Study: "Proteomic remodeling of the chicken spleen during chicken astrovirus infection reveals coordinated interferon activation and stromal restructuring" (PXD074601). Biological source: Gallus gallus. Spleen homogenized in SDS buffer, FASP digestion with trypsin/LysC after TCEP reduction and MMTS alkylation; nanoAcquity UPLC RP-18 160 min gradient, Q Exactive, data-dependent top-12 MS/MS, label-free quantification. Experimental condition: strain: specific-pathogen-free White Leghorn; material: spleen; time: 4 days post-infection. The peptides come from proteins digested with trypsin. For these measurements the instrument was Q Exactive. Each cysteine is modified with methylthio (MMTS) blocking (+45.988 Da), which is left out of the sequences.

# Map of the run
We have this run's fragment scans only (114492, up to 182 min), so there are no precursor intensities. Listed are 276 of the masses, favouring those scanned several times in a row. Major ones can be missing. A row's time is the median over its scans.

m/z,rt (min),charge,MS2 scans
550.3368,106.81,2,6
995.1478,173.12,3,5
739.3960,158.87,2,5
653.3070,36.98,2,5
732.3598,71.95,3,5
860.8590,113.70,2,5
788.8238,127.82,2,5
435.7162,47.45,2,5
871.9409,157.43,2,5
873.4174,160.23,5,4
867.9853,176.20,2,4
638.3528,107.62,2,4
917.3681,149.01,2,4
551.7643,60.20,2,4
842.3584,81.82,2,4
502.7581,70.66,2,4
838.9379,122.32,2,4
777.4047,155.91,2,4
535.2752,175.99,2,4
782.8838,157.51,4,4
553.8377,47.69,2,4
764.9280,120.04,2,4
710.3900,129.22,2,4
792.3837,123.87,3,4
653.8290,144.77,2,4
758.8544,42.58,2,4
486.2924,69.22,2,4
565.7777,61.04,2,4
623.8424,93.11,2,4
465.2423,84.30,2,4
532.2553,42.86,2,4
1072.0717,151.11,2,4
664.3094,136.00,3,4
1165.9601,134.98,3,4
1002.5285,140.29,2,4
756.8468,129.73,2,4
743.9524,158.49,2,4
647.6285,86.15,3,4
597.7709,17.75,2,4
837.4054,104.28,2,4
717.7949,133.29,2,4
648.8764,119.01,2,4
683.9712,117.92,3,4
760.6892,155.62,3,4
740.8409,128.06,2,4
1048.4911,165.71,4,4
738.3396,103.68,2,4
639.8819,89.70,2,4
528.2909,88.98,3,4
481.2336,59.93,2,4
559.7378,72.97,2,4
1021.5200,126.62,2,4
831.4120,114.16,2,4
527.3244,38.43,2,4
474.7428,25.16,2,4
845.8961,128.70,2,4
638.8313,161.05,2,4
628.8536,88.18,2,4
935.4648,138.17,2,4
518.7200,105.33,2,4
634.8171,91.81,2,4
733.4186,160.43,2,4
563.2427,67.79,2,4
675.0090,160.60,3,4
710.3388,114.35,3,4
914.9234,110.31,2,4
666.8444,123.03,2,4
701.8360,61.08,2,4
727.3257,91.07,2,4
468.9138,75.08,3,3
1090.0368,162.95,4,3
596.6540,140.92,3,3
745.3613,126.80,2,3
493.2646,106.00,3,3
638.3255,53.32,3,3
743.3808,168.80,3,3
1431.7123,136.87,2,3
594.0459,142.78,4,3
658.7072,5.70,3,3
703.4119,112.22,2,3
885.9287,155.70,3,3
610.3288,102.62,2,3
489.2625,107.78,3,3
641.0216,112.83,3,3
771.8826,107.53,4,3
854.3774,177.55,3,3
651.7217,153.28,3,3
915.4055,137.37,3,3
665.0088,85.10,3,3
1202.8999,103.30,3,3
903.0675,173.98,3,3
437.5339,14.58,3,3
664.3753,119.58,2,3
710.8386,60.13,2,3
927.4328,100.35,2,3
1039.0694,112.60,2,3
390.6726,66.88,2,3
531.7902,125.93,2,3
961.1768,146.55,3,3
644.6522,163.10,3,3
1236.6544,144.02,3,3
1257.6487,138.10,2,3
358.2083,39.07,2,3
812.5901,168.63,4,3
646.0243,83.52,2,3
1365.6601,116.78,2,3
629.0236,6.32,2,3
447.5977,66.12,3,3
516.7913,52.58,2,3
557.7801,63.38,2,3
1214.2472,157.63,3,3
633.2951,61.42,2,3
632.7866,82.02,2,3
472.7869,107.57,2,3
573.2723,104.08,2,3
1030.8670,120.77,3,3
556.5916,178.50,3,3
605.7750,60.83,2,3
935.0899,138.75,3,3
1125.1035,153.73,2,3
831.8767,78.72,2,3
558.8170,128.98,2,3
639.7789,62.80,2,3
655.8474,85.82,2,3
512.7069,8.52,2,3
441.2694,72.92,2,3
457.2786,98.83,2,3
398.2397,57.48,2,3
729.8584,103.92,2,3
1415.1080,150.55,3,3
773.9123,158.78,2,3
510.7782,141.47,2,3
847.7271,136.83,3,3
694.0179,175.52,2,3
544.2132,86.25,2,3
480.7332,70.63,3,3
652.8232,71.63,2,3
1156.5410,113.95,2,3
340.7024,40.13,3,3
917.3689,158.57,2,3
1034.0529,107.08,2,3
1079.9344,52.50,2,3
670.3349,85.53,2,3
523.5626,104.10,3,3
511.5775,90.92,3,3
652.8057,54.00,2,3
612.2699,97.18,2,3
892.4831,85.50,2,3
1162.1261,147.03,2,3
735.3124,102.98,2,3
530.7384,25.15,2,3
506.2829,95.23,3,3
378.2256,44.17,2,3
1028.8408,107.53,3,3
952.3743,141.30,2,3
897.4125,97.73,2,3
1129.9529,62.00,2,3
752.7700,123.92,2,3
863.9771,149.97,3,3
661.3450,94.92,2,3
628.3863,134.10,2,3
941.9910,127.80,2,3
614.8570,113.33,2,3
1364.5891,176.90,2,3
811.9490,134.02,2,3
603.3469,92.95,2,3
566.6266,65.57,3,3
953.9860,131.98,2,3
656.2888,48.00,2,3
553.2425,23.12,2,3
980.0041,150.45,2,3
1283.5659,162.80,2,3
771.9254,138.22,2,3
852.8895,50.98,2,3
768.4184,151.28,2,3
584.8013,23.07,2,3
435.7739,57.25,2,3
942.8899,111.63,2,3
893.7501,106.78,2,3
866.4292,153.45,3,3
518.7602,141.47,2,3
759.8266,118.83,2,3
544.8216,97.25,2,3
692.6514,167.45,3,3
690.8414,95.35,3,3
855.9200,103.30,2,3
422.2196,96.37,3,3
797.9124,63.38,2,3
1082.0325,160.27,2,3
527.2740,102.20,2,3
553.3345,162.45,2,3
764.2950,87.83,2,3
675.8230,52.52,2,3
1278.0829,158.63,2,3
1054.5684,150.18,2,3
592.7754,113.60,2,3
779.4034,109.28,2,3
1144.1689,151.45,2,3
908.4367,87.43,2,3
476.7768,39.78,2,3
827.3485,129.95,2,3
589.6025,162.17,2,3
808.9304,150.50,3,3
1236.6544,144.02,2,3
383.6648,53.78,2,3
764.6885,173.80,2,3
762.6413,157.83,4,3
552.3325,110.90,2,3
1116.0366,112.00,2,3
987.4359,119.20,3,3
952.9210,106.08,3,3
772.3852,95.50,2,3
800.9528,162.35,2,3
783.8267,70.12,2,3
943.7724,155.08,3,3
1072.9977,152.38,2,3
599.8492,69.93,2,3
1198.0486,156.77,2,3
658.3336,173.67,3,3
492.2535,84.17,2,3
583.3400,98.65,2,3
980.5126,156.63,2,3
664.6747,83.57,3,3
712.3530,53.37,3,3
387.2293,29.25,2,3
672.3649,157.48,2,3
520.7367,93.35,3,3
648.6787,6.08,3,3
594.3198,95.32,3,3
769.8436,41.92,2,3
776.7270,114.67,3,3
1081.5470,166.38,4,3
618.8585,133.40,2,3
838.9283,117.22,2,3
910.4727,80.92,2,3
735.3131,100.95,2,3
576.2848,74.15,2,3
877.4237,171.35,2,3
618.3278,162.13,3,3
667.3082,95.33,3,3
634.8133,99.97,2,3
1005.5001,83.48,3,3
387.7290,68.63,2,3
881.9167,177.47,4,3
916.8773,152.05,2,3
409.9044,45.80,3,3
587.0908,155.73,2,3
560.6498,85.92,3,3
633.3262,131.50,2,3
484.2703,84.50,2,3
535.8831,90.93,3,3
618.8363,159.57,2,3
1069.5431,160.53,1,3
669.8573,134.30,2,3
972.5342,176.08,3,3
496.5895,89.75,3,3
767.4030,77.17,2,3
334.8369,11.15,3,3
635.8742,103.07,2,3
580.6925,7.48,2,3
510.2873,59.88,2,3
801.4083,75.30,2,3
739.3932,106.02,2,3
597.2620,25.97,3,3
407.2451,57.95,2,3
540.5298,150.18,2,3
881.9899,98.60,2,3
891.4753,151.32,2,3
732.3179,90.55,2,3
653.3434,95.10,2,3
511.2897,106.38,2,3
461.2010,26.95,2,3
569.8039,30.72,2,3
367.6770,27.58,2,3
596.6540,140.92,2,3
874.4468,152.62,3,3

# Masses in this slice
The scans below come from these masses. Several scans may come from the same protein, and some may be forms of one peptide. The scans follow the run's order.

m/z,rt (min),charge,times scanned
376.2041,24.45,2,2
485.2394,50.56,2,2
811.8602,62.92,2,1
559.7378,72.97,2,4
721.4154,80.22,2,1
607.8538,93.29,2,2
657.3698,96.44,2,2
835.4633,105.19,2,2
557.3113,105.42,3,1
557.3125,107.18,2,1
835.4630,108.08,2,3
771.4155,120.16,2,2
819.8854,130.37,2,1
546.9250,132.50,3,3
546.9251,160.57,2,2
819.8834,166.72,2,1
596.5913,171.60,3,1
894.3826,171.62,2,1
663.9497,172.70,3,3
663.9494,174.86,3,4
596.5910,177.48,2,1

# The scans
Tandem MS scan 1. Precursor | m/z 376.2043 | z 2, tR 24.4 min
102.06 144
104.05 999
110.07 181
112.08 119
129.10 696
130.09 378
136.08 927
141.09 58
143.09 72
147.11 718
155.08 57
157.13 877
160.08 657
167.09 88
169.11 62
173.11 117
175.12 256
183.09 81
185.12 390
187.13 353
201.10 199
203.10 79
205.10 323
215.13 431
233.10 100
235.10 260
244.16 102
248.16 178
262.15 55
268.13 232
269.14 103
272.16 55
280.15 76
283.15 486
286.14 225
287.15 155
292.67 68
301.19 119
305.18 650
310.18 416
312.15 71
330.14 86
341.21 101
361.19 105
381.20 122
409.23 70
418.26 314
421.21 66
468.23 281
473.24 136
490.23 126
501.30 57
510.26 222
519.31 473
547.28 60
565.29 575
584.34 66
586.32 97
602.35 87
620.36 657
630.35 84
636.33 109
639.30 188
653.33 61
Peaks accounted for: 104.05 -> imm(M) | 147.11 -> y1 | 129.10 -> y1-H2O | 620.36 -> y6 | 305.18 -> y3 | 519.31 -> y5 | 130.09 -> y1-NH3 | 205.10 -> a2 | 418.26 -> y4 | 248.16 -> y2 | 233.10 -> b2 | 602.35 -> y6-H2O | 501.30 -> y5-H2O | 272.16 -> int TIG
Call: MTTIGTK
Assignment confidence: almost certain, 99%
From: Albumin (ALB, P19121)

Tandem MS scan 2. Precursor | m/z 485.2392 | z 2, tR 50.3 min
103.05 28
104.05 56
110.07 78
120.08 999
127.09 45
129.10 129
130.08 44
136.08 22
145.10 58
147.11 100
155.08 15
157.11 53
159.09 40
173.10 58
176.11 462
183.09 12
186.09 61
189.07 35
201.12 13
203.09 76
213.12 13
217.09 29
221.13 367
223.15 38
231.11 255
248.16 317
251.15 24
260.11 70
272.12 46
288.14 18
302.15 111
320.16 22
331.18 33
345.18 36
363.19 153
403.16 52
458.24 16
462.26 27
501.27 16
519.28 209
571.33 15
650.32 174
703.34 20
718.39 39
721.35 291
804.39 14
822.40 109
Peaks accounted for: 120.08 -> imm(F) | 221.13 -> a2 | 248.16 -> y2 | 721.35 -> y7 | 231.11 -> b2-H2O | 519.28 -> y5 | 650.32 -> y6 | 363.19 -> y3 | 129.10 -> y1-H2O | 302.15 -> b3-H2O | 822.40 -> y8 | 147.11 -> y1 | 104.05 -> imm(M) | 403.16 -> int MGVD | 272.12 -> int GVD | 345.18 -> y3-H2O | 462.26 -> y4 | 320.16 -> b3 | 703.34 -> y7-H2O | 288.14 -> int MGV | 501.27 -> y5-H2O | 804.39 -> y8-H2O
Call: FTAMGVDTK
Assignment confidence: almost certain, 99%
From: Albumin (ALB, P19121)

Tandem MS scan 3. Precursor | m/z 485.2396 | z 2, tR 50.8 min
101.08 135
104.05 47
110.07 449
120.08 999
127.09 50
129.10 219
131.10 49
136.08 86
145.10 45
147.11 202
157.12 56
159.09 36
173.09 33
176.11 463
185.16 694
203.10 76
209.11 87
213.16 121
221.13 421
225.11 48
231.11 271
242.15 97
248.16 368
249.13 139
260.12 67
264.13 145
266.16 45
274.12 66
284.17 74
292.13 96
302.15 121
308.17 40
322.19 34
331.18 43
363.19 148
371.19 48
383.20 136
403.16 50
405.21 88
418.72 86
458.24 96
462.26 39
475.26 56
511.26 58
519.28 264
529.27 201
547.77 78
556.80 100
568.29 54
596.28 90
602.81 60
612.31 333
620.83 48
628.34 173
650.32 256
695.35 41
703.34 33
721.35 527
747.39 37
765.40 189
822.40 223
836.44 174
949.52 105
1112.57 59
The same precursor as scan 2 and at about the same time. Shared peaks include scan 2's y1, y3, y4, y5, y6, y7 and y8.
Peaks accounted for: 120.08 -> imm(F) | 721.35 -> y7 | 221.13 -> a2 | 231.11 -> b2-H2O | 519.28 -> y5 | 650.32 -> y6 | 822.40 -> y8 | 147.11 -> y1 | 363.19 -> y3 | 302.15 -> b3-H2O | 403.16 -> int MGVD | 104.05 -> imm(M) | 145.10 -> int TA-CO | 462.26 -> y4 | 173.09 -> int TA | 703.34 -> y7-H2O
Call: FTAMGVDTK
Assignment confidence: almost certain, 99%
From: Albumin (ALB, P19121)

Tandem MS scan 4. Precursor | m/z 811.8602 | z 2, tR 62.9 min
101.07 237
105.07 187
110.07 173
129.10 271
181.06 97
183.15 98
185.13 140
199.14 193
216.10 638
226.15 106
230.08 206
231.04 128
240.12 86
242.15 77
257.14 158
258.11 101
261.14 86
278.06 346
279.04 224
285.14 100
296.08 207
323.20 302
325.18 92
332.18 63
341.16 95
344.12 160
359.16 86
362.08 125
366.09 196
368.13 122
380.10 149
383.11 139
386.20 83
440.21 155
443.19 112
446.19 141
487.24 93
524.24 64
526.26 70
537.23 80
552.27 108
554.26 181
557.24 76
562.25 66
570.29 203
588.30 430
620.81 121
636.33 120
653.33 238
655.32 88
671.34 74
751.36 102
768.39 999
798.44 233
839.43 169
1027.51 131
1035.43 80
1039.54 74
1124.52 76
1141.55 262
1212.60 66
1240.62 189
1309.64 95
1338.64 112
Peaks accounted for: 588.30 -> b5 | 1141.55 -> b10 | 653.33 -> int PINDNV | 798.44 -> b7 | 570.29 -> b5-H2O | 1240.62 -> b11 | 554.26 -> int PINDN | 344.12 -> int NDN | 440.21 -> int PIND | 383.11 -> y3 | 1027.51 -> b9 | 620.81 -> b11 2+ | 443.19 -> int NDNV | 1309.64 -> b12-H2O | 655.32 -> b12-H2O 2+ | 386.20 -> b3 | 1035.43 -> y9 | 1124.52 -> b10-NH3
Call: KQETTPINDNVSQC
Assignment confidence: almost certain, 99%
From: Albumin (ALB, P19121)

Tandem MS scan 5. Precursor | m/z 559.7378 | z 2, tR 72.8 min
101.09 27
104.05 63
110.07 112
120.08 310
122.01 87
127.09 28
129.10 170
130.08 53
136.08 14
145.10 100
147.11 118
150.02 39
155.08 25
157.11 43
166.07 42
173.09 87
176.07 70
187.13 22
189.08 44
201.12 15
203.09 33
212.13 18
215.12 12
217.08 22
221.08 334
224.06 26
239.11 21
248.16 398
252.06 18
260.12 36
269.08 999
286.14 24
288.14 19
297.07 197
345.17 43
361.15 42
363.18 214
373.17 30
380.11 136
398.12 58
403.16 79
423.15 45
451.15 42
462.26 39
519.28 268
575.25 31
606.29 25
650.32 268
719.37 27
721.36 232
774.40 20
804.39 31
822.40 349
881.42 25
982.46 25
Relative to scan 3, the neutral mass is about 149.00 Da heavier. Shared peaks include that scan's y1, y3, y4, y5, y6, y7 and y8.
Peaks accounted for: 269.08 -> a2 | 248.16 -> y2 | 822.40 -> y8 | 120.08 -> imm(F) | 650.32 -> y6 | 519.28 -> y5 | 721.36 -> y7 | 363.18 -> y3 | 297.07 -> b2 | 129.10 -> y1-H2O | 380.11 -> b3-H2O | 147.11 -> y1 | 122.01 -> a1 | 403.16 -> int MGVD | 104.05 -> imm(M) | 398.12 -> b3 | 345.17 -> y3-H2O | 451.15 -> b4-H2O | 361.15 -> int TAMG | 462.26 -> y4 | 804.39 -> y8-H2O | 373.17 -> int GVDT | 217.08 -> int DT | 288.14 -> int MGV
Call: CFTAMGVDTK
Assignment confidence: almost certain, 99%
From: Albumin (ALB, P19121)

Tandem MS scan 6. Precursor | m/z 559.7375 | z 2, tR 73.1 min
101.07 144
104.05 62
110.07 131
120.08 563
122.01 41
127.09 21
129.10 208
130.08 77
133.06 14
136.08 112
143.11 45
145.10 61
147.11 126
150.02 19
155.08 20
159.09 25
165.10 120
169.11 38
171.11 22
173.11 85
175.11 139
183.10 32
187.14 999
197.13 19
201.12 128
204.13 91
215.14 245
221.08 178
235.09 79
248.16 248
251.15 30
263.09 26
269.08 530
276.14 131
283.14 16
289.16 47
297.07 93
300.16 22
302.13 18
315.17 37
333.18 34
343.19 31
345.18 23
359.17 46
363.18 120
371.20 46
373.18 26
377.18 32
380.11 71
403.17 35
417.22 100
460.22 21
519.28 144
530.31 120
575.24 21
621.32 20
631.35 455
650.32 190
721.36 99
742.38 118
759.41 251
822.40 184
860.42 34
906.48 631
Same precursor as scan 5 and at about the same time. Shared peaks include scan 5's b2, y1, y2, y3, y5, y6, y7 and y8.
Peaks accounted for: 120.08 -> imm(F) | 269.08 -> a2 | 248.16 -> y2 | 129.10 -> y1-H2O | 650.32 -> y6 | 822.40 -> y8 | 519.28 -> y5 | 147.11 -> y1 | 363.18 -> y3 | 721.36 -> y7 | 297.07 -> b2 | 380.11 -> b3-H2O | 104.05 -> imm(M) | 359.17 -> int AMGV | 122.01 -> a1 | 403.17 -> int MGVD | 345.18 -> y3-H2O
Call: CFTAMGVDTK
Assignment confidence: almost certain, 99%
From: Albumin (ALB, P19121)

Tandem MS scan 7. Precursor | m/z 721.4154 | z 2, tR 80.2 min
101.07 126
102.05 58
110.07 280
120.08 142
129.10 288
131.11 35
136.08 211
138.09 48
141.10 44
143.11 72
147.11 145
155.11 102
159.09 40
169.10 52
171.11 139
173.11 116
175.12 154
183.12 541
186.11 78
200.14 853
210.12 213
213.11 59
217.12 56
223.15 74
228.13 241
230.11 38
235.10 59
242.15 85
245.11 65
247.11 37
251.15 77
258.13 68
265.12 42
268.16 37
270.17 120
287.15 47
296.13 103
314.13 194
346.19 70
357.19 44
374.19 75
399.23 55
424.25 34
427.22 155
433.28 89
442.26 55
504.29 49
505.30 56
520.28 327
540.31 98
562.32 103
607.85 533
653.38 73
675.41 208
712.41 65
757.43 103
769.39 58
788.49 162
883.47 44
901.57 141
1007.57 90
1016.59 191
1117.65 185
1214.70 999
Peaks accounted for: 1214.70 -> y11 | 200.14 -> a2 | 607.85 -> y11 2+ | 228.13 -> b2 | 210.12 -> b2-H2O | 675.41 -> y6 | 314.13 -> int PTD | 1016.59 -> y9 | 1117.65 -> y10 | 788.49 -> y7 | 427.22 -> int PTDL | 147.11 -> y1 | 901.57 -> y8 | 101.07 -> a1 | 562.32 -> y5 | 540.31 -> int PTDLL | 433.28 -> y4 | 712.41 -> precursor-H2O 2+
Call: QVPTDLLLETGKK
Assignment confidence: almost certain, 99%
From: Albumin (ALB, P19121)

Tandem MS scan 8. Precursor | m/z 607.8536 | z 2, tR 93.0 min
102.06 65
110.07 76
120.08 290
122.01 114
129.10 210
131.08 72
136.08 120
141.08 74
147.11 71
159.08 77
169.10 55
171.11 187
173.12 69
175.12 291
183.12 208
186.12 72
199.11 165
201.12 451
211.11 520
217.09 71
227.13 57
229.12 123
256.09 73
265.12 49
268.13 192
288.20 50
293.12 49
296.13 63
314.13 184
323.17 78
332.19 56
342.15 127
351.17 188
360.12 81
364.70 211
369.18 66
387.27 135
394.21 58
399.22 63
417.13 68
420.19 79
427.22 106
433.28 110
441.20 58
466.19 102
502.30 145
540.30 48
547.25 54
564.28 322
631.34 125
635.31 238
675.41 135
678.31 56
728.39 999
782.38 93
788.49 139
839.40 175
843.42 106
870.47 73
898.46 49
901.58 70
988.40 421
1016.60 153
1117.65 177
Relative to scan 7, this peptide measures about 227.12 Da lighter. Shared peaks include scan 7's y1, y4, y6, y7, y8, y9 and y10.
Peaks accounted for: 129.10 -> y1-H2O | 314.13 -> b3 | 1117.65 -> y10 | 1016.60 -> y9 | 788.49 -> y7 | 675.41 -> y6 | 433.28 -> y4 | 427.22 -> b4 | 147.11 -> y1 | 901.58 -> y8 | 102.06 -> imm(E) | 399.22 -> a4 | 296.13 -> b3-H2O | 540.30 -> b5
Call: PTDLLLETGKK
Assignment confidence: almost certain, 99%
From: Albumin (ALB, P19121)

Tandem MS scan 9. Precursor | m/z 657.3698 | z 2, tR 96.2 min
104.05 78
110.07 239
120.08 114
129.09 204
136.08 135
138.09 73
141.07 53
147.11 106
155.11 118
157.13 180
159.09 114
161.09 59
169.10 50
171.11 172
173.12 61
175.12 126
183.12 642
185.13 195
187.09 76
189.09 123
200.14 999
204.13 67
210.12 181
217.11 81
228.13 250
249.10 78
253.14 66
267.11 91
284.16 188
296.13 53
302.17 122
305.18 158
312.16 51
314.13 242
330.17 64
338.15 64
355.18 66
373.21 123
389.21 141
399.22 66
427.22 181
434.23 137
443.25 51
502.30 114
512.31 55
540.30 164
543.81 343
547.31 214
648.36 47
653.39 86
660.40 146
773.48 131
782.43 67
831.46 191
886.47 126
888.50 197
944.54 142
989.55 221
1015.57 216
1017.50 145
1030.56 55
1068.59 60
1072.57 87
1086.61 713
Against scan 7, this peptide measures about 128.09 Da lighter. The peaks in common include scan 7's b2 and y1. Moved by the same mass: that scan's y4 to 305.18 (y3 here), y5 to 434.23 (y4 here), y6 to 547.31 (y5 here), y7 to 660.40 (y6 here), y8 to 773.48 (y7 here).
Peaks accounted for: 200.14 -> a2 | 1086.61 -> y10 | 543.81 -> y10 2+ | 228.13 -> b2 | 314.13 -> int PTD | 989.55 -> y9 | 547.31 -> y5 | 888.50 -> y8 | 210.12 -> b2-H2O | 427.22 -> int PTDL | 540.30 -> int PTDLL | 305.18 -> y3 | 660.40 -> y6 | 434.23 -> y4 | 773.48 -> y7 | 147.11 -> y1 | 653.39 -> int PTDLLL | 204.13 -> y2 | 330.17 -> int TDL | 1068.59 -> y10-H2O | 296.13 -> int PTD-H2O | 443.25 -> int TDLL | 312.16 -> int TDL-H2O | 648.36 -> precursor-H2O 2+
Call: QVPTDLLLETGK
Assignment confidence: almost certain, 99%
From: Albumin (ALB, P19121)

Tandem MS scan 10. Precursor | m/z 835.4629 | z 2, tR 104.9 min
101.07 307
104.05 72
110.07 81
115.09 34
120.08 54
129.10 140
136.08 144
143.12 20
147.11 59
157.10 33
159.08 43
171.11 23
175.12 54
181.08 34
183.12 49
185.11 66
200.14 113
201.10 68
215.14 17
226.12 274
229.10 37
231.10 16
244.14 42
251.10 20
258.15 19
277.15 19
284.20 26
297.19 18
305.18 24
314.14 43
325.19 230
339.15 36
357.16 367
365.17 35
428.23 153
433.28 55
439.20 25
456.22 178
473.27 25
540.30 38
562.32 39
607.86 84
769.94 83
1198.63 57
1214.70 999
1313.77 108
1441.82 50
Compared with scan 7, this peptide measures about 228.10 Da heavier. Recurring here: scan 7's y1, y4, y5, y11 and y11 2+. Shifted by that mass: that scan's b2 to 456.22 (b4 here).
Peaks accounted for: 1214.70 -> y11 | 357.16 -> b3 | 101.07 -> imm(Q) | 226.12 -> int PQ | 325.19 -> int PQV | 456.22 -> b4 | 428.23 -> a4 | 1313.77 -> y12 | 607.86 -> y11 2+ | 769.94 -> y14 2+ | 104.05 -> imm(M) | 201.10 -> a2 | 147.11 -> y1 | 433.28 -> y4 | 1441.82 -> y13 | 314.14 -> int PTD | 562.32 -> y5 | 540.30 -> int PTDLL | 229.10 -> b2 | 339.15 -> b3-H2O | 439.20 -> b4-NH3 | 231.10 -> int ET
Call: MPQVPTDLLLETGKK
Assignment confidence: almost certain, 99%
From: Albumin (ALB, P19121)

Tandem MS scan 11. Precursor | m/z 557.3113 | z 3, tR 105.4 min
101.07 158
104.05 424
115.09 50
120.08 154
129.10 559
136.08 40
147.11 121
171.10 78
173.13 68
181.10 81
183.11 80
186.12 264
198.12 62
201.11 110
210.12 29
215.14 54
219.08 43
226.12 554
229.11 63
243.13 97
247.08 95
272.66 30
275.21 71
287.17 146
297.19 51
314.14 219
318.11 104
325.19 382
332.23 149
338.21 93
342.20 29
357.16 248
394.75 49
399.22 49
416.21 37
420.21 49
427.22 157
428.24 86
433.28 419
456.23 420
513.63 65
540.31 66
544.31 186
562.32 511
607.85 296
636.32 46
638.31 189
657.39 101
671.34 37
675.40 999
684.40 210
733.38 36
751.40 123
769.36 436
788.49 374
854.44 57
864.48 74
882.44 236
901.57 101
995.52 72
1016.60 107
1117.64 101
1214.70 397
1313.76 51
The same neutral mass as scan 10, in a different charge state and at about the same time. The peaks in common include that scan's b3, b4, y1, y4, y5, y11, y11 2+ and y12.
Peaks accounted for: 675.40 -> y6 | 129.10 -> y1-H2O | 226.12 -> int PQ | 562.32 -> y5 | 769.36 -> b7 | 104.05 -> imm(M) | 456.23 -> b4 | 433.28 -> y4 | 1214.70 -> y11 | 325.19 -> int PQV | 788.49 -> y7 | 607.85 -> y11 2+ | 186.12 -> int GK | 357.16 -> b3 | 882.44 -> b8 | 638.31 -> int PQVPTD | 544.31 -> y5-H2O | 101.07 -> imm(Q) | 427.22 -> int PTDL | 332.23 -> y3 | 287.17 -> int TGK | 147.11 -> y1 | 1016.60 -> y9 | 901.57 -> y8 | 1117.64 -> y10 | 243.13 -> int LE | 338.21 -> y6 2+ | 428.24 -> a4 | 995.52 -> b9 | 275.21 -> y2 | 513.63 -> y14 3+ | 198.12 -> int PQ-CO | 854.44 -> a8 | 215.14 -> int LE-CO | 1313.76 -> y12 | 394.75 -> y7 2+ | 636.32 -> b6-H2O | 416.21 -> int ETGK | 272.66 -> y5-H2O 2+ | 342.20 -> int DLL
Call: MPQVPTDLLLETGKK
Assignment confidence: almost certain, 99%
From: Albumin (ALB, P19121)

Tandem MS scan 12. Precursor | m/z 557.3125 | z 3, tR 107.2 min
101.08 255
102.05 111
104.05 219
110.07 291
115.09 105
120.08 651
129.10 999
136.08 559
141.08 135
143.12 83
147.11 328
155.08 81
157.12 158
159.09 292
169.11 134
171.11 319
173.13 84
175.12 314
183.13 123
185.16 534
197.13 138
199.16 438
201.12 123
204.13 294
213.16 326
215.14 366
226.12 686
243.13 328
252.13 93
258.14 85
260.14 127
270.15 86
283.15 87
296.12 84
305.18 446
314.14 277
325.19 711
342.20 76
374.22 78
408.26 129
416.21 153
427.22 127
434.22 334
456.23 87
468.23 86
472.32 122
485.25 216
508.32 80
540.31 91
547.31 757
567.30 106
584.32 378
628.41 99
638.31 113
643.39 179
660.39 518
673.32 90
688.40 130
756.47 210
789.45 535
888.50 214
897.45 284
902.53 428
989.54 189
Relative to scan 9, the neutral mass is about 356.19 Da heavier. The peaks in common include scan 9's y1, y2, y3, y4, y5, y6, y8 and y9. Moved by the same mass: scan 9's b2 to 584.32 (b5 here).
Peaks accounted for: 547.31 -> y5 | 325.19 -> int PQV | 660.39 -> y6 | 305.18 -> y3 | 584.32 -> b5 | 434.22 -> y4 | 147.11 -> y1 | 243.13 -> b4 2+ | 204.13 -> y2 | 897.45 -> b8 | 314.14 -> int PTD | 104.05 -> imm(M) | 485.25 -> b4 | 888.50 -> y8 | 989.54 -> y9 | 416.21 -> y4-H2O | 427.22 -> int PTDL | 260.14 -> b2 | 638.31 -> int PQVPTD | 567.30 -> b5-NH3 | 540.31 -> int PTDLL | 468.23 -> b4-NH3 | 296.12 -> int PTD-H2O | 342.20 -> int DLL
Call: KMPQVPTDLLLETGK
Assignment confidence: almost certain, 99%
From: Albumin (ALB, P19121)

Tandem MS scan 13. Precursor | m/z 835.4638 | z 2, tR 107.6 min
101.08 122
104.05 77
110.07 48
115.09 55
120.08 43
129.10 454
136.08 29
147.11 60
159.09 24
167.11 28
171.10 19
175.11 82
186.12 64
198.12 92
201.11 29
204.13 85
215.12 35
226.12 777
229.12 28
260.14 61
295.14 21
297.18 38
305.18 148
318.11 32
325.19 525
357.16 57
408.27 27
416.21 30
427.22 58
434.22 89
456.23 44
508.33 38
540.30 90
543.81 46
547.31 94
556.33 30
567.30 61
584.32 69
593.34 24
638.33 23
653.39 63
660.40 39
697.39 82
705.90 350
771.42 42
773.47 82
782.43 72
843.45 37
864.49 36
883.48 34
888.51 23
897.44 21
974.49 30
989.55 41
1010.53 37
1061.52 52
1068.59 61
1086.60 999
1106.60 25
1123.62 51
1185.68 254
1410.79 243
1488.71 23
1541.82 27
The same neutral mass as scan 12, at another charge and at about the same time. Shared peaks include scan 12's y1, y2, y3, y4, y5, y6, y8 and y9.
Peaks accounted for: 1086.60 -> y10 | 226.12 -> int PQ | 325.19 -> int PQV | 129.10 -> y1-H2O | 705.90 -> y13 2+ | 1185.68 -> y11 | 1410.79 -> y13 | 305.18 -> y3 | 547.31 -> y5 | 540.30 -> int PTDLL | 434.22 -> y4 | 204.13 -> y2 | 697.39 -> y13-NH3 2+ | 773.47 -> y7 | 104.05 -> imm(M) | 782.43 -> b7 | 584.32 -> b5 | 186.12 -> y2-H2O | 653.39 -> int PTDLLL | 1068.59 -> y10-H2O | 567.30 -> b5-NH3 | 260.14 -> b2 | 147.11 -> y1 | 427.22 -> int PTDL | 1123.62 -> b10 | 543.81 -> y10 2+ | 456.23 -> int MPQV | 771.42 -> y14 2+ | 989.55 -> y9 | 660.40 -> y6 | 1010.53 -> b9 | 416.21 -> y4-H2O | 556.33 -> a5 | 1541.82 -> y14 | 1106.60 -> b10-NH3 | 593.34 -> y11 2+ | 888.51 -> y8 | 897.44 -> b8
Call: KMPQVPTDLLLETGK
Assignment confidence: almost certain, 99%
From: Albumin (ALB, P19121)
Another precursor seems to contribute: MADPQSIQESQNLSMFLANHNK (3+, m/z 835.06): 318.11 -> b3 | 843.45 -> y7 | 974.49 -> y8 | 1061.52 -> y9

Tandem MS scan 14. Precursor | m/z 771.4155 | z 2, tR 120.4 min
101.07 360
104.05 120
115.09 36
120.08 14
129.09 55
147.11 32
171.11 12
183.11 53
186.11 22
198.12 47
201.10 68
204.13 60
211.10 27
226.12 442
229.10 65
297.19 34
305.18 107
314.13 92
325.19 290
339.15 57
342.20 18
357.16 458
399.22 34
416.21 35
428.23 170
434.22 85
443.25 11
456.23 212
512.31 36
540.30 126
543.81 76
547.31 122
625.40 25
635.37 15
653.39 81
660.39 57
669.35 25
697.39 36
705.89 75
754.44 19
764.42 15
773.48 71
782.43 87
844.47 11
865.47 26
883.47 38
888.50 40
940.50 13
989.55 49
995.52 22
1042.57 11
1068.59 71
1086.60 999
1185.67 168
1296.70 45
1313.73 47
Compared with scan 10, this peptide measures about 128.09 Da lighter. Shared peaks include scan 10's b2, b3, b4 and y1. Shifted by that mass, divided by the ion's charge: scan 10's y4 to 305.18 (y3 here), y5 to 434.22 (y4 here), y11 to 1086.60 (y10 here), y11 2+ to 543.81 (y10 2+ here), y12 to 1185.67 (y11 here).
Peaks accounted for: 1086.60 -> y10 | 357.16 -> b3 | 226.12 -> int PQ | 101.07 -> imm(Q) | 325.19 -> int PQV | 456.23 -> b4 | 428.23 -> a4 | 1185.67 -> y11 | 540.30 -> int PTDLL | 547.31 -> y5 | 104.05 -> imm(M) | 305.18 -> y3 | 314.13 -> int PTD | 434.22 -> y4 | 653.39 -> int PTDLLL | 543.81 -> y10 2+ | 705.89 -> y13 2+ | 773.48 -> y7 | 1068.59 -> y10-H2O | 201.10 -> a2 | 229.10 -> b2 | 204.13 -> y2 | 660.39 -> y6 | 339.15 -> b3-H2O | 989.55 -> y9 | 1313.73 -> y12 | 198.12 -> int PQ-CO | 1296.70 -> y12-NH3 | 888.50 -> y8 | 697.39 -> y13-NH3 2+ | 416.21 -> y4-H2O | 147.11 -> y1 | 995.52 -> b9 | 342.20 -> int DLL | 443.25 -> int TDLL
Call: MPQVPTDLLLETGK
Assignment confidence: almost certain, 99%
From: Albumin (ALB, P19121)

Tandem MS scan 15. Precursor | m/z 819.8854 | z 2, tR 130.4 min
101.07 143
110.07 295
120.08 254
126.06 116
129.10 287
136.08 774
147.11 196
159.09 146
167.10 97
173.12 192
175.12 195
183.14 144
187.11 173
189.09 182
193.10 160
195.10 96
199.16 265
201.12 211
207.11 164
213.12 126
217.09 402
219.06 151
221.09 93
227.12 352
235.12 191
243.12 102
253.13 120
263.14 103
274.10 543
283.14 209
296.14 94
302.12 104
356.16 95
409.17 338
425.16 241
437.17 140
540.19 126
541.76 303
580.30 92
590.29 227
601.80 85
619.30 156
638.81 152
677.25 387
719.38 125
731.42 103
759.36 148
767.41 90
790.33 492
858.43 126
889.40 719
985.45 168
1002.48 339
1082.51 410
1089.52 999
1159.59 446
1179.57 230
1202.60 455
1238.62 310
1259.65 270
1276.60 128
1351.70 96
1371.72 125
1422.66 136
Peaks accounted for: 1089.52 -> y9 | 136.08 -> imm(Y) | 889.40 -> y7 | 274.10 -> b3 | 790.33 -> y6 | 1202.60 -> y10 | 217.09 -> b2 | 677.25 -> y5 | 1002.48 -> y8 | 409.17 -> a4 | 110.07 -> imm(H) | 425.16 -> y3 | 201.12 -> int LS | 175.12 -> y1 | 189.09 -> a2 | 985.45 -> y8-NH3 | 193.10 -> int GY-CO | 437.17 -> b4 | 540.19 -> y4 | 221.09 -> int GY | 601.80 -> y10 2+
Call: SEGYLSIVIHDTCR
Assignment confidence: almost certain, 99%
From: Albumin (ALB, P19121)

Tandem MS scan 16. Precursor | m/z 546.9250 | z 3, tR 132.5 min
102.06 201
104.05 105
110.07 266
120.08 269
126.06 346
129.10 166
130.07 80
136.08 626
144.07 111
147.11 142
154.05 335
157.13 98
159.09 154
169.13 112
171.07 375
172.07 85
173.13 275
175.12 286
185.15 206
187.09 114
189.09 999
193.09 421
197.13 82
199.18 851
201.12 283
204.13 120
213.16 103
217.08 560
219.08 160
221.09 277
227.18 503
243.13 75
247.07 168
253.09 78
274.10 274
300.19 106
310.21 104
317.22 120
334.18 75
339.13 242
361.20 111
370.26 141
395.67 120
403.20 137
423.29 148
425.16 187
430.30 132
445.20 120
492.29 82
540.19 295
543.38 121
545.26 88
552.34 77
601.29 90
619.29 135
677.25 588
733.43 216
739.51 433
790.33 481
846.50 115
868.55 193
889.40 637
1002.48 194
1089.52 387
The same neutral mass as scan 15, in a different charge state, but 2 min later. Recurring here: scan 15's y1, y3, y4, y5, y6, y7, y8 and y9.
Peaks accounted for: 189.09 -> a2 | 889.40 -> y7 | 136.08 -> imm(Y) | 677.25 -> y5 | 217.08 -> b2 | 790.33 -> y6 | 1089.52 -> y9 | 154.05 -> y2-NH3 2+ | 540.19 -> y4 | 175.12 -> y1 | 201.12 -> int LS | 221.09 -> int GY | 173.13 -> int LS-CO | 274.10 -> b3 | 110.07 -> imm(H) | 339.13 -> y5 2+ | 102.06 -> imm(E) | 1002.48 -> y8 | 425.16 -> y3 | 395.67 -> y6 2+ | 445.20 -> y7 2+ | 300.19 -> int SIV | 253.09 -> int HD | 334.18 -> int GYL
Call: SEGYLSIVIHDTCR
Assignment confidence: almost certain, 99%
From: Albumin (ALB, P19121)

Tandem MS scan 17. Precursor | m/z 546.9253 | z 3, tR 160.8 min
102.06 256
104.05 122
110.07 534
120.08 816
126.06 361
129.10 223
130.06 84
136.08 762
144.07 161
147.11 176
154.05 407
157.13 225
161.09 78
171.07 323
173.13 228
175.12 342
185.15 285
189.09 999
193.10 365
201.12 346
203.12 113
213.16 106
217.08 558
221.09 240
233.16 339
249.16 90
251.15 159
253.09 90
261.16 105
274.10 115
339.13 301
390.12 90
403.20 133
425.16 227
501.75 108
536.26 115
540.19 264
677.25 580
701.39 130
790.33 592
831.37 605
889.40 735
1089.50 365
Same precursor as scan 16, but 28 min later. Recurring here: scan 16's b3, y1, y3, y4, y5, y5 2+, y6 and y7.
Peaks accounted for: 189.09 -> a2 | 136.08 -> imm(Y) | 889.40 -> y7 | 790.33 -> y6 | 677.25 -> y5 | 217.08 -> b2 | 110.07 -> imm(H) | 154.05 -> y2-NH3 2+ | 193.10 -> int GY-CO | 201.12 -> int LS | 175.12 -> y1 | 339.13 -> y5 2+ | 540.19 -> y4 | 102.06 -> imm(E) | 221.09 -> int GY | 173.13 -> int LS-CO | 425.16 -> y3 | 251.15 -> int IH | 536.26 -> y9-H2O 2+ | 274.10 -> b3 | 501.75 -> y8 2+ | 213.16 -> int IV | 253.09 -> int HD
Call: SEGYLSIVIHDTCR
Assignment confidence: almost certain, 99%
From: Albumin (ALB, P19121)

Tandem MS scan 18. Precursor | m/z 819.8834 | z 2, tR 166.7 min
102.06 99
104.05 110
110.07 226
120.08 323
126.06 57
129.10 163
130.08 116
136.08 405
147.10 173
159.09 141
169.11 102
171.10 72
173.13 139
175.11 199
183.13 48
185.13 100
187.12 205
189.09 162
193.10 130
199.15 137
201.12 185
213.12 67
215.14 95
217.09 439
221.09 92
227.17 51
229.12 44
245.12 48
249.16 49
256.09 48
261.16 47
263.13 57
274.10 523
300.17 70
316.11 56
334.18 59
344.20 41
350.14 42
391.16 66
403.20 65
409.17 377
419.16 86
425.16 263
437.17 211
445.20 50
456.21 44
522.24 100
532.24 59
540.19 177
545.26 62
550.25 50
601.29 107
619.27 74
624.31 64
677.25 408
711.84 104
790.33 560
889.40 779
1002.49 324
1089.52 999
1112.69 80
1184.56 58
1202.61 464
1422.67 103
The same neutral mass as scan 16, at another charge, but 34 min later. Shared peaks include scan 16's y3, y4, y5, y6, y7, y7 2+, y8 and y9.
Peaks accounted for: 1089.52 -> y9 | 889.40 -> y7 | 790.33 -> y6 | 274.10 -> b3 | 1202.61 -> y10 | 677.25 -> y5 | 136.08 -> imm(Y) | 409.17 -> a4 | 1002.49 -> y8 | 425.16 -> y3 | 110.07 -> imm(H) | 437.17 -> b4 | 201.12 -> int LS | 540.19 -> y4 | 189.09 -> a2 | 173.13 -> int LS-CO | 193.10 -> int GY-CO | 711.84 -> y12 2+ | 102.06 -> imm(E) | 221.09 -> int GY | 419.16 -> b4-H2O | 619.27 -> b6-H2O | 545.26 -> y9 2+ | 532.24 -> b5-H2O | 334.18 -> int GYL | 445.20 -> y7 2+ | 550.25 -> b5 | 256.09 -> b3-H2O | 350.14 -> int EGY
Call: SEGYLSIVIHDTCR
Assignment confidence: almost certain, 99%
From: Albumin (ALB, P19121)

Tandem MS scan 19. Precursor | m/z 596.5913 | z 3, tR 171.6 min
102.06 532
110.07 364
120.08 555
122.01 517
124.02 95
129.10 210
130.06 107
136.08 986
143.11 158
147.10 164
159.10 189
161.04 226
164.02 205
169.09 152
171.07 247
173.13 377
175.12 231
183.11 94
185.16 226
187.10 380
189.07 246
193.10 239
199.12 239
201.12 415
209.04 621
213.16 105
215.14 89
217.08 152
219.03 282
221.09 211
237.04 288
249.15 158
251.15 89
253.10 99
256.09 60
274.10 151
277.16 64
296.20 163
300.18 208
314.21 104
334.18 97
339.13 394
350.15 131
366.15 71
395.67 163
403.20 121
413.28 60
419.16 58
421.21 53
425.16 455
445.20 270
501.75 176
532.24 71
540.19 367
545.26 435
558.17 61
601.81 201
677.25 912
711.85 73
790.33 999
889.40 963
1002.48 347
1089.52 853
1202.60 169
Relative to scan 15, the neutral mass is about 149.00 Da heavier. Recurring here: scan 15's y4, y5, y6, y7, y8, y9, y10 and y10 2+.
Peaks accounted for: 790.33 -> y6 | 136.08 -> imm(Y) | 889.40 -> y7 | 677.25 -> y5 | 1089.52 -> y9 | 209.04 -> a2 | 102.06 -> imm(E) | 425.16 -> y3 | 545.26 -> y9 2+ | 339.13 -> y5 2+ | 540.19 -> y4 | 110.07 -> imm(H) | 1002.48 -> y8 | 237.04 -> b2 | 219.03 -> b2-H2O | 445.20 -> y7 2+ | 193.10 -> int GY-CO | 175.12 -> y1 | 185.16 -> int IV-CO | 221.09 -> int GY | 601.81 -> y10 2+ | 501.75 -> y8 2+ | 1202.60 -> y10 | 296.20 -> int LSI-H2O | 395.67 -> y6 2+ | 274.10 -> int SEG | 213.16 -> int IV | 314.21 -> int LSI | 334.18 -> int GYL | 251.15 -> int IH | 711.85 -> y12 2+ | 277.16 -> int YL | 413.28 -> int LSIV | 256.09 -> int SEG-H2O | 421.21 -> int GYLS
Call: CSEGYLSIVIHDTCR
Assignment confidence: almost certain, 99%
From: Albumin (ALB, P19121)

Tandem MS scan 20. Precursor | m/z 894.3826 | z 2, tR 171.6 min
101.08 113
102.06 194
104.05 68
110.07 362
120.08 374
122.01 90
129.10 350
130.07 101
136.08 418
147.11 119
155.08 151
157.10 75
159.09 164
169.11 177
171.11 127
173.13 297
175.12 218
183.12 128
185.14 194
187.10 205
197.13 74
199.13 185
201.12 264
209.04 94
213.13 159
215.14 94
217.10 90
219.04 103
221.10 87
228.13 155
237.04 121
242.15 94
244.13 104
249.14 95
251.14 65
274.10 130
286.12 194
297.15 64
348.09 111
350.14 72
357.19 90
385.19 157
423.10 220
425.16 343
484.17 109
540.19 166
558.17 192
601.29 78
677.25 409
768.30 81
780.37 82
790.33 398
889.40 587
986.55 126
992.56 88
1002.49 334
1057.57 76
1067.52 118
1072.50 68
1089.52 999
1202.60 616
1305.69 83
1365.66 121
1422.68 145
The same neutral mass as scan 19, at another charge and at about the same time. Recurring here: scan 19's y3, y4, y5, y6, y7, y8, y9 and y10.
Peaks accounted for: 1089.52 -> y9 | 1202.60 -> y10 | 889.40 -> y7 | 136.08 -> imm(Y) | 677.25 -> y5 | 790.33 -> y6 | 110.07 -> imm(H) | 425.16 -> y3 | 1002.49 -> y8 | 423.10 -> b4 | 175.12 -> y1 | 102.06 -> imm(E) | 540.19 -> y4 | 1422.68 -> y12 | 274.10 -> int SEG | 237.04 -> b2 | 1365.66 -> y11 | 209.04 -> a2 | 122.01 -> a1 | 350.14 -> int EGY | 1072.50 -> y9-NH3
Call: CSEGYLSIVIHDTCR
Assignment confidence: almost certain, 99%
From: Albumin (ALB, P19121)

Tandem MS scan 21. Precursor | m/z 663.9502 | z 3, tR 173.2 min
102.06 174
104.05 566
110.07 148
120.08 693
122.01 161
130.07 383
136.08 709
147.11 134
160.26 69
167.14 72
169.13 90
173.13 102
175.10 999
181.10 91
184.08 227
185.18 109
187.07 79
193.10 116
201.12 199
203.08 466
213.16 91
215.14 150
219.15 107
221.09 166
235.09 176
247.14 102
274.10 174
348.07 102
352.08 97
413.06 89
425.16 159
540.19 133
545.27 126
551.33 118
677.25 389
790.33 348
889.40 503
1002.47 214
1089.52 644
Relative to scan 19, this peptide measures about 202.08 Da heavier. The peaks in common include that scan's y3, y4, y5, y6, y7, y8, y9 and y9 2+.
Peaks accounted for: 136.08 -> imm(Y) | 1089.52 -> y9 | 104.05 -> imm(M) | 889.40 -> y7 | 203.08 -> b2 | 677.25 -> y5 | 790.33 -> y6 | 1002.47 -> y8 | 201.12 -> int LS | 274.10 -> int SEG | 102.06 -> imm(E) | 221.09 -> int GY | 425.16 -> y3 | 110.07 -> imm(H) | 540.19 -> y4 | 545.27 -> y9 2+ | 193.10 -> int GY-CO | 173.13 -> int LS-CO | 352.08 -> b3 | 213.16 -> int IV
Call: MACSEGYLSIVIHDTCR
Assignment confidence: almost certain, 99%
From: Albumin (ALB, P19121)

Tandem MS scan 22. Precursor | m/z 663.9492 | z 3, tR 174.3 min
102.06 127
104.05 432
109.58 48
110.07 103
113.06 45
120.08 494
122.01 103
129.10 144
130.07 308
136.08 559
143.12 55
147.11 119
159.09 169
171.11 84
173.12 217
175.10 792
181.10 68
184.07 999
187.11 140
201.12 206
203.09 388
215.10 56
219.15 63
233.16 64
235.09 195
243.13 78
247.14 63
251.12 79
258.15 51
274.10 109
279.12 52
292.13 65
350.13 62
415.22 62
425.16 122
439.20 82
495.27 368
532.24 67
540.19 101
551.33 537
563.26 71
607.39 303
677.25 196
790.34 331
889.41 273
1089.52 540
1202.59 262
The same precursor as scan 21. Recurring here: that scan's b2, y3, y4, y5, y6, y7 and y9.
Peaks accounted for: 136.08 -> imm(Y) | 1089.52 -> y9 | 104.05 -> imm(M) | 203.09 -> b2 | 790.34 -> y6 | 889.41 -> y7 | 1202.59 -> y10 | 677.25 -> y5 | 102.06 -> imm(E) | 425.16 -> y3 | 274.10 -> int SEG | 110.07 -> imm(H) | 540.19 -> y4 | 350.13 -> int EGY
Call: MACSEGYLSIVIHDTCR
Assignment confidence: almost certain, 99%
From: Albumin (ALB, P19121)

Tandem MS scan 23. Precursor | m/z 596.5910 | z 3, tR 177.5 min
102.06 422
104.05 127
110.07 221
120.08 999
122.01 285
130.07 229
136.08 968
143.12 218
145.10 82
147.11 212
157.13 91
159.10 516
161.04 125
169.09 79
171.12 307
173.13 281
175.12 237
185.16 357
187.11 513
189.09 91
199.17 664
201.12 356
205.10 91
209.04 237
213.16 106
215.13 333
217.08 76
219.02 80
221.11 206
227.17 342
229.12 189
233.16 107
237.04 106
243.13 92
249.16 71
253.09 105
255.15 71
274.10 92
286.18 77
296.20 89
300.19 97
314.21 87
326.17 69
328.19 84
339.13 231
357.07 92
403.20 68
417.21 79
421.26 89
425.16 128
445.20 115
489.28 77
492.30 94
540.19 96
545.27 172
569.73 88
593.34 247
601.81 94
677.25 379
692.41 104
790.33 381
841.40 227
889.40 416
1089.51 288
The same neutral mass as scan 20, at another charge, but 6 min later. Recurring here: scan 20's b2, y1, y3, y4, y5, y6, y7 and y9.
Peaks accounted for: 136.08 -> imm(Y) | 102.06 -> imm(E) | 889.40 -> y7 | 790.33 -> y6 | 677.25 -> y5 | 1089.51 -> y9 | 122.01 -> a1 | 209.04 -> a2 | 175.12 -> y1 | 339.13 -> y5 2+ | 110.07 -> imm(H) | 545.27 -> y9 2+ | 425.16 -> y3 | 445.20 -> y7 2+ | 237.04 -> b2 | 300.19 -> int SIV | 540.19 -> y4 | 601.81 -> y10 2+ | 274.10 -> int SEG | 296.20 -> int LSI-H2O | 314.21 -> int LSI | 219.02 -> b2-H2O
Call: CSEGYLSIVIHDTCR
Assignment confidence: almost certain, 99%
From: Albumin (ALB, P19121)

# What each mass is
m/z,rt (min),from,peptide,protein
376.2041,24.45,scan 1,MTTIGTK,ALB
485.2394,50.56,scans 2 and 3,FTAMGVDTK,ALB
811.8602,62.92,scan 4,KQETTPINDNVSQC,ALB
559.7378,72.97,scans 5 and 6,CFTAMGVDTK,ALB
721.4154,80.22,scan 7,QVPTDLLLETGKK,ALB
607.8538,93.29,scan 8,PTDLLLETGKK,ALB
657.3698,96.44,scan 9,QVPTDLLLETGK,ALB
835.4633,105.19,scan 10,MPQVPTDLLLETGKK,ALB
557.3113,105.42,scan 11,MPQVPTDLLLETGKK,ALB
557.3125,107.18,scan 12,KMPQVPTDLLLETGK,ALB
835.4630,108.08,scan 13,KMPQVPTDLLLETGK,ALB
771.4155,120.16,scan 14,MPQVPTDLLLETGK,ALB
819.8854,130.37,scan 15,SEGYLSIVIHDTCR,ALB
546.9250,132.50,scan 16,SEGYLSIVIHDTCR,ALB
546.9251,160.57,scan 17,SEGYLSIVIHDTCR,ALB
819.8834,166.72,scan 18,SEGYLSIVIHDTCR,ALB
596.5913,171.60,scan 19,CSEGYLSIVIHDTCR,ALB
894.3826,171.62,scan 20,CSEGYLSIVIHDTCR,ALB
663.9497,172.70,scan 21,MACSEGYLSIVIHDTCR,ALB
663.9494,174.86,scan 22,MACSEGYLSIVIHDTCR,ALB
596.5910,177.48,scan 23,CSEGYLSIVIHDTCR,ALB

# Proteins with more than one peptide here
- Scans 1, 2, 3, 4, 5, 6, 7, 8, 9, 10, 11, 12, 13, 14, 15, 16, 17, 18, 19, 20, 21, 22 and 23: 13 peptides of Albumin (ALB, P19121). These scans cover residues 442-464, 474-504 and 515-524 of its 615 residues.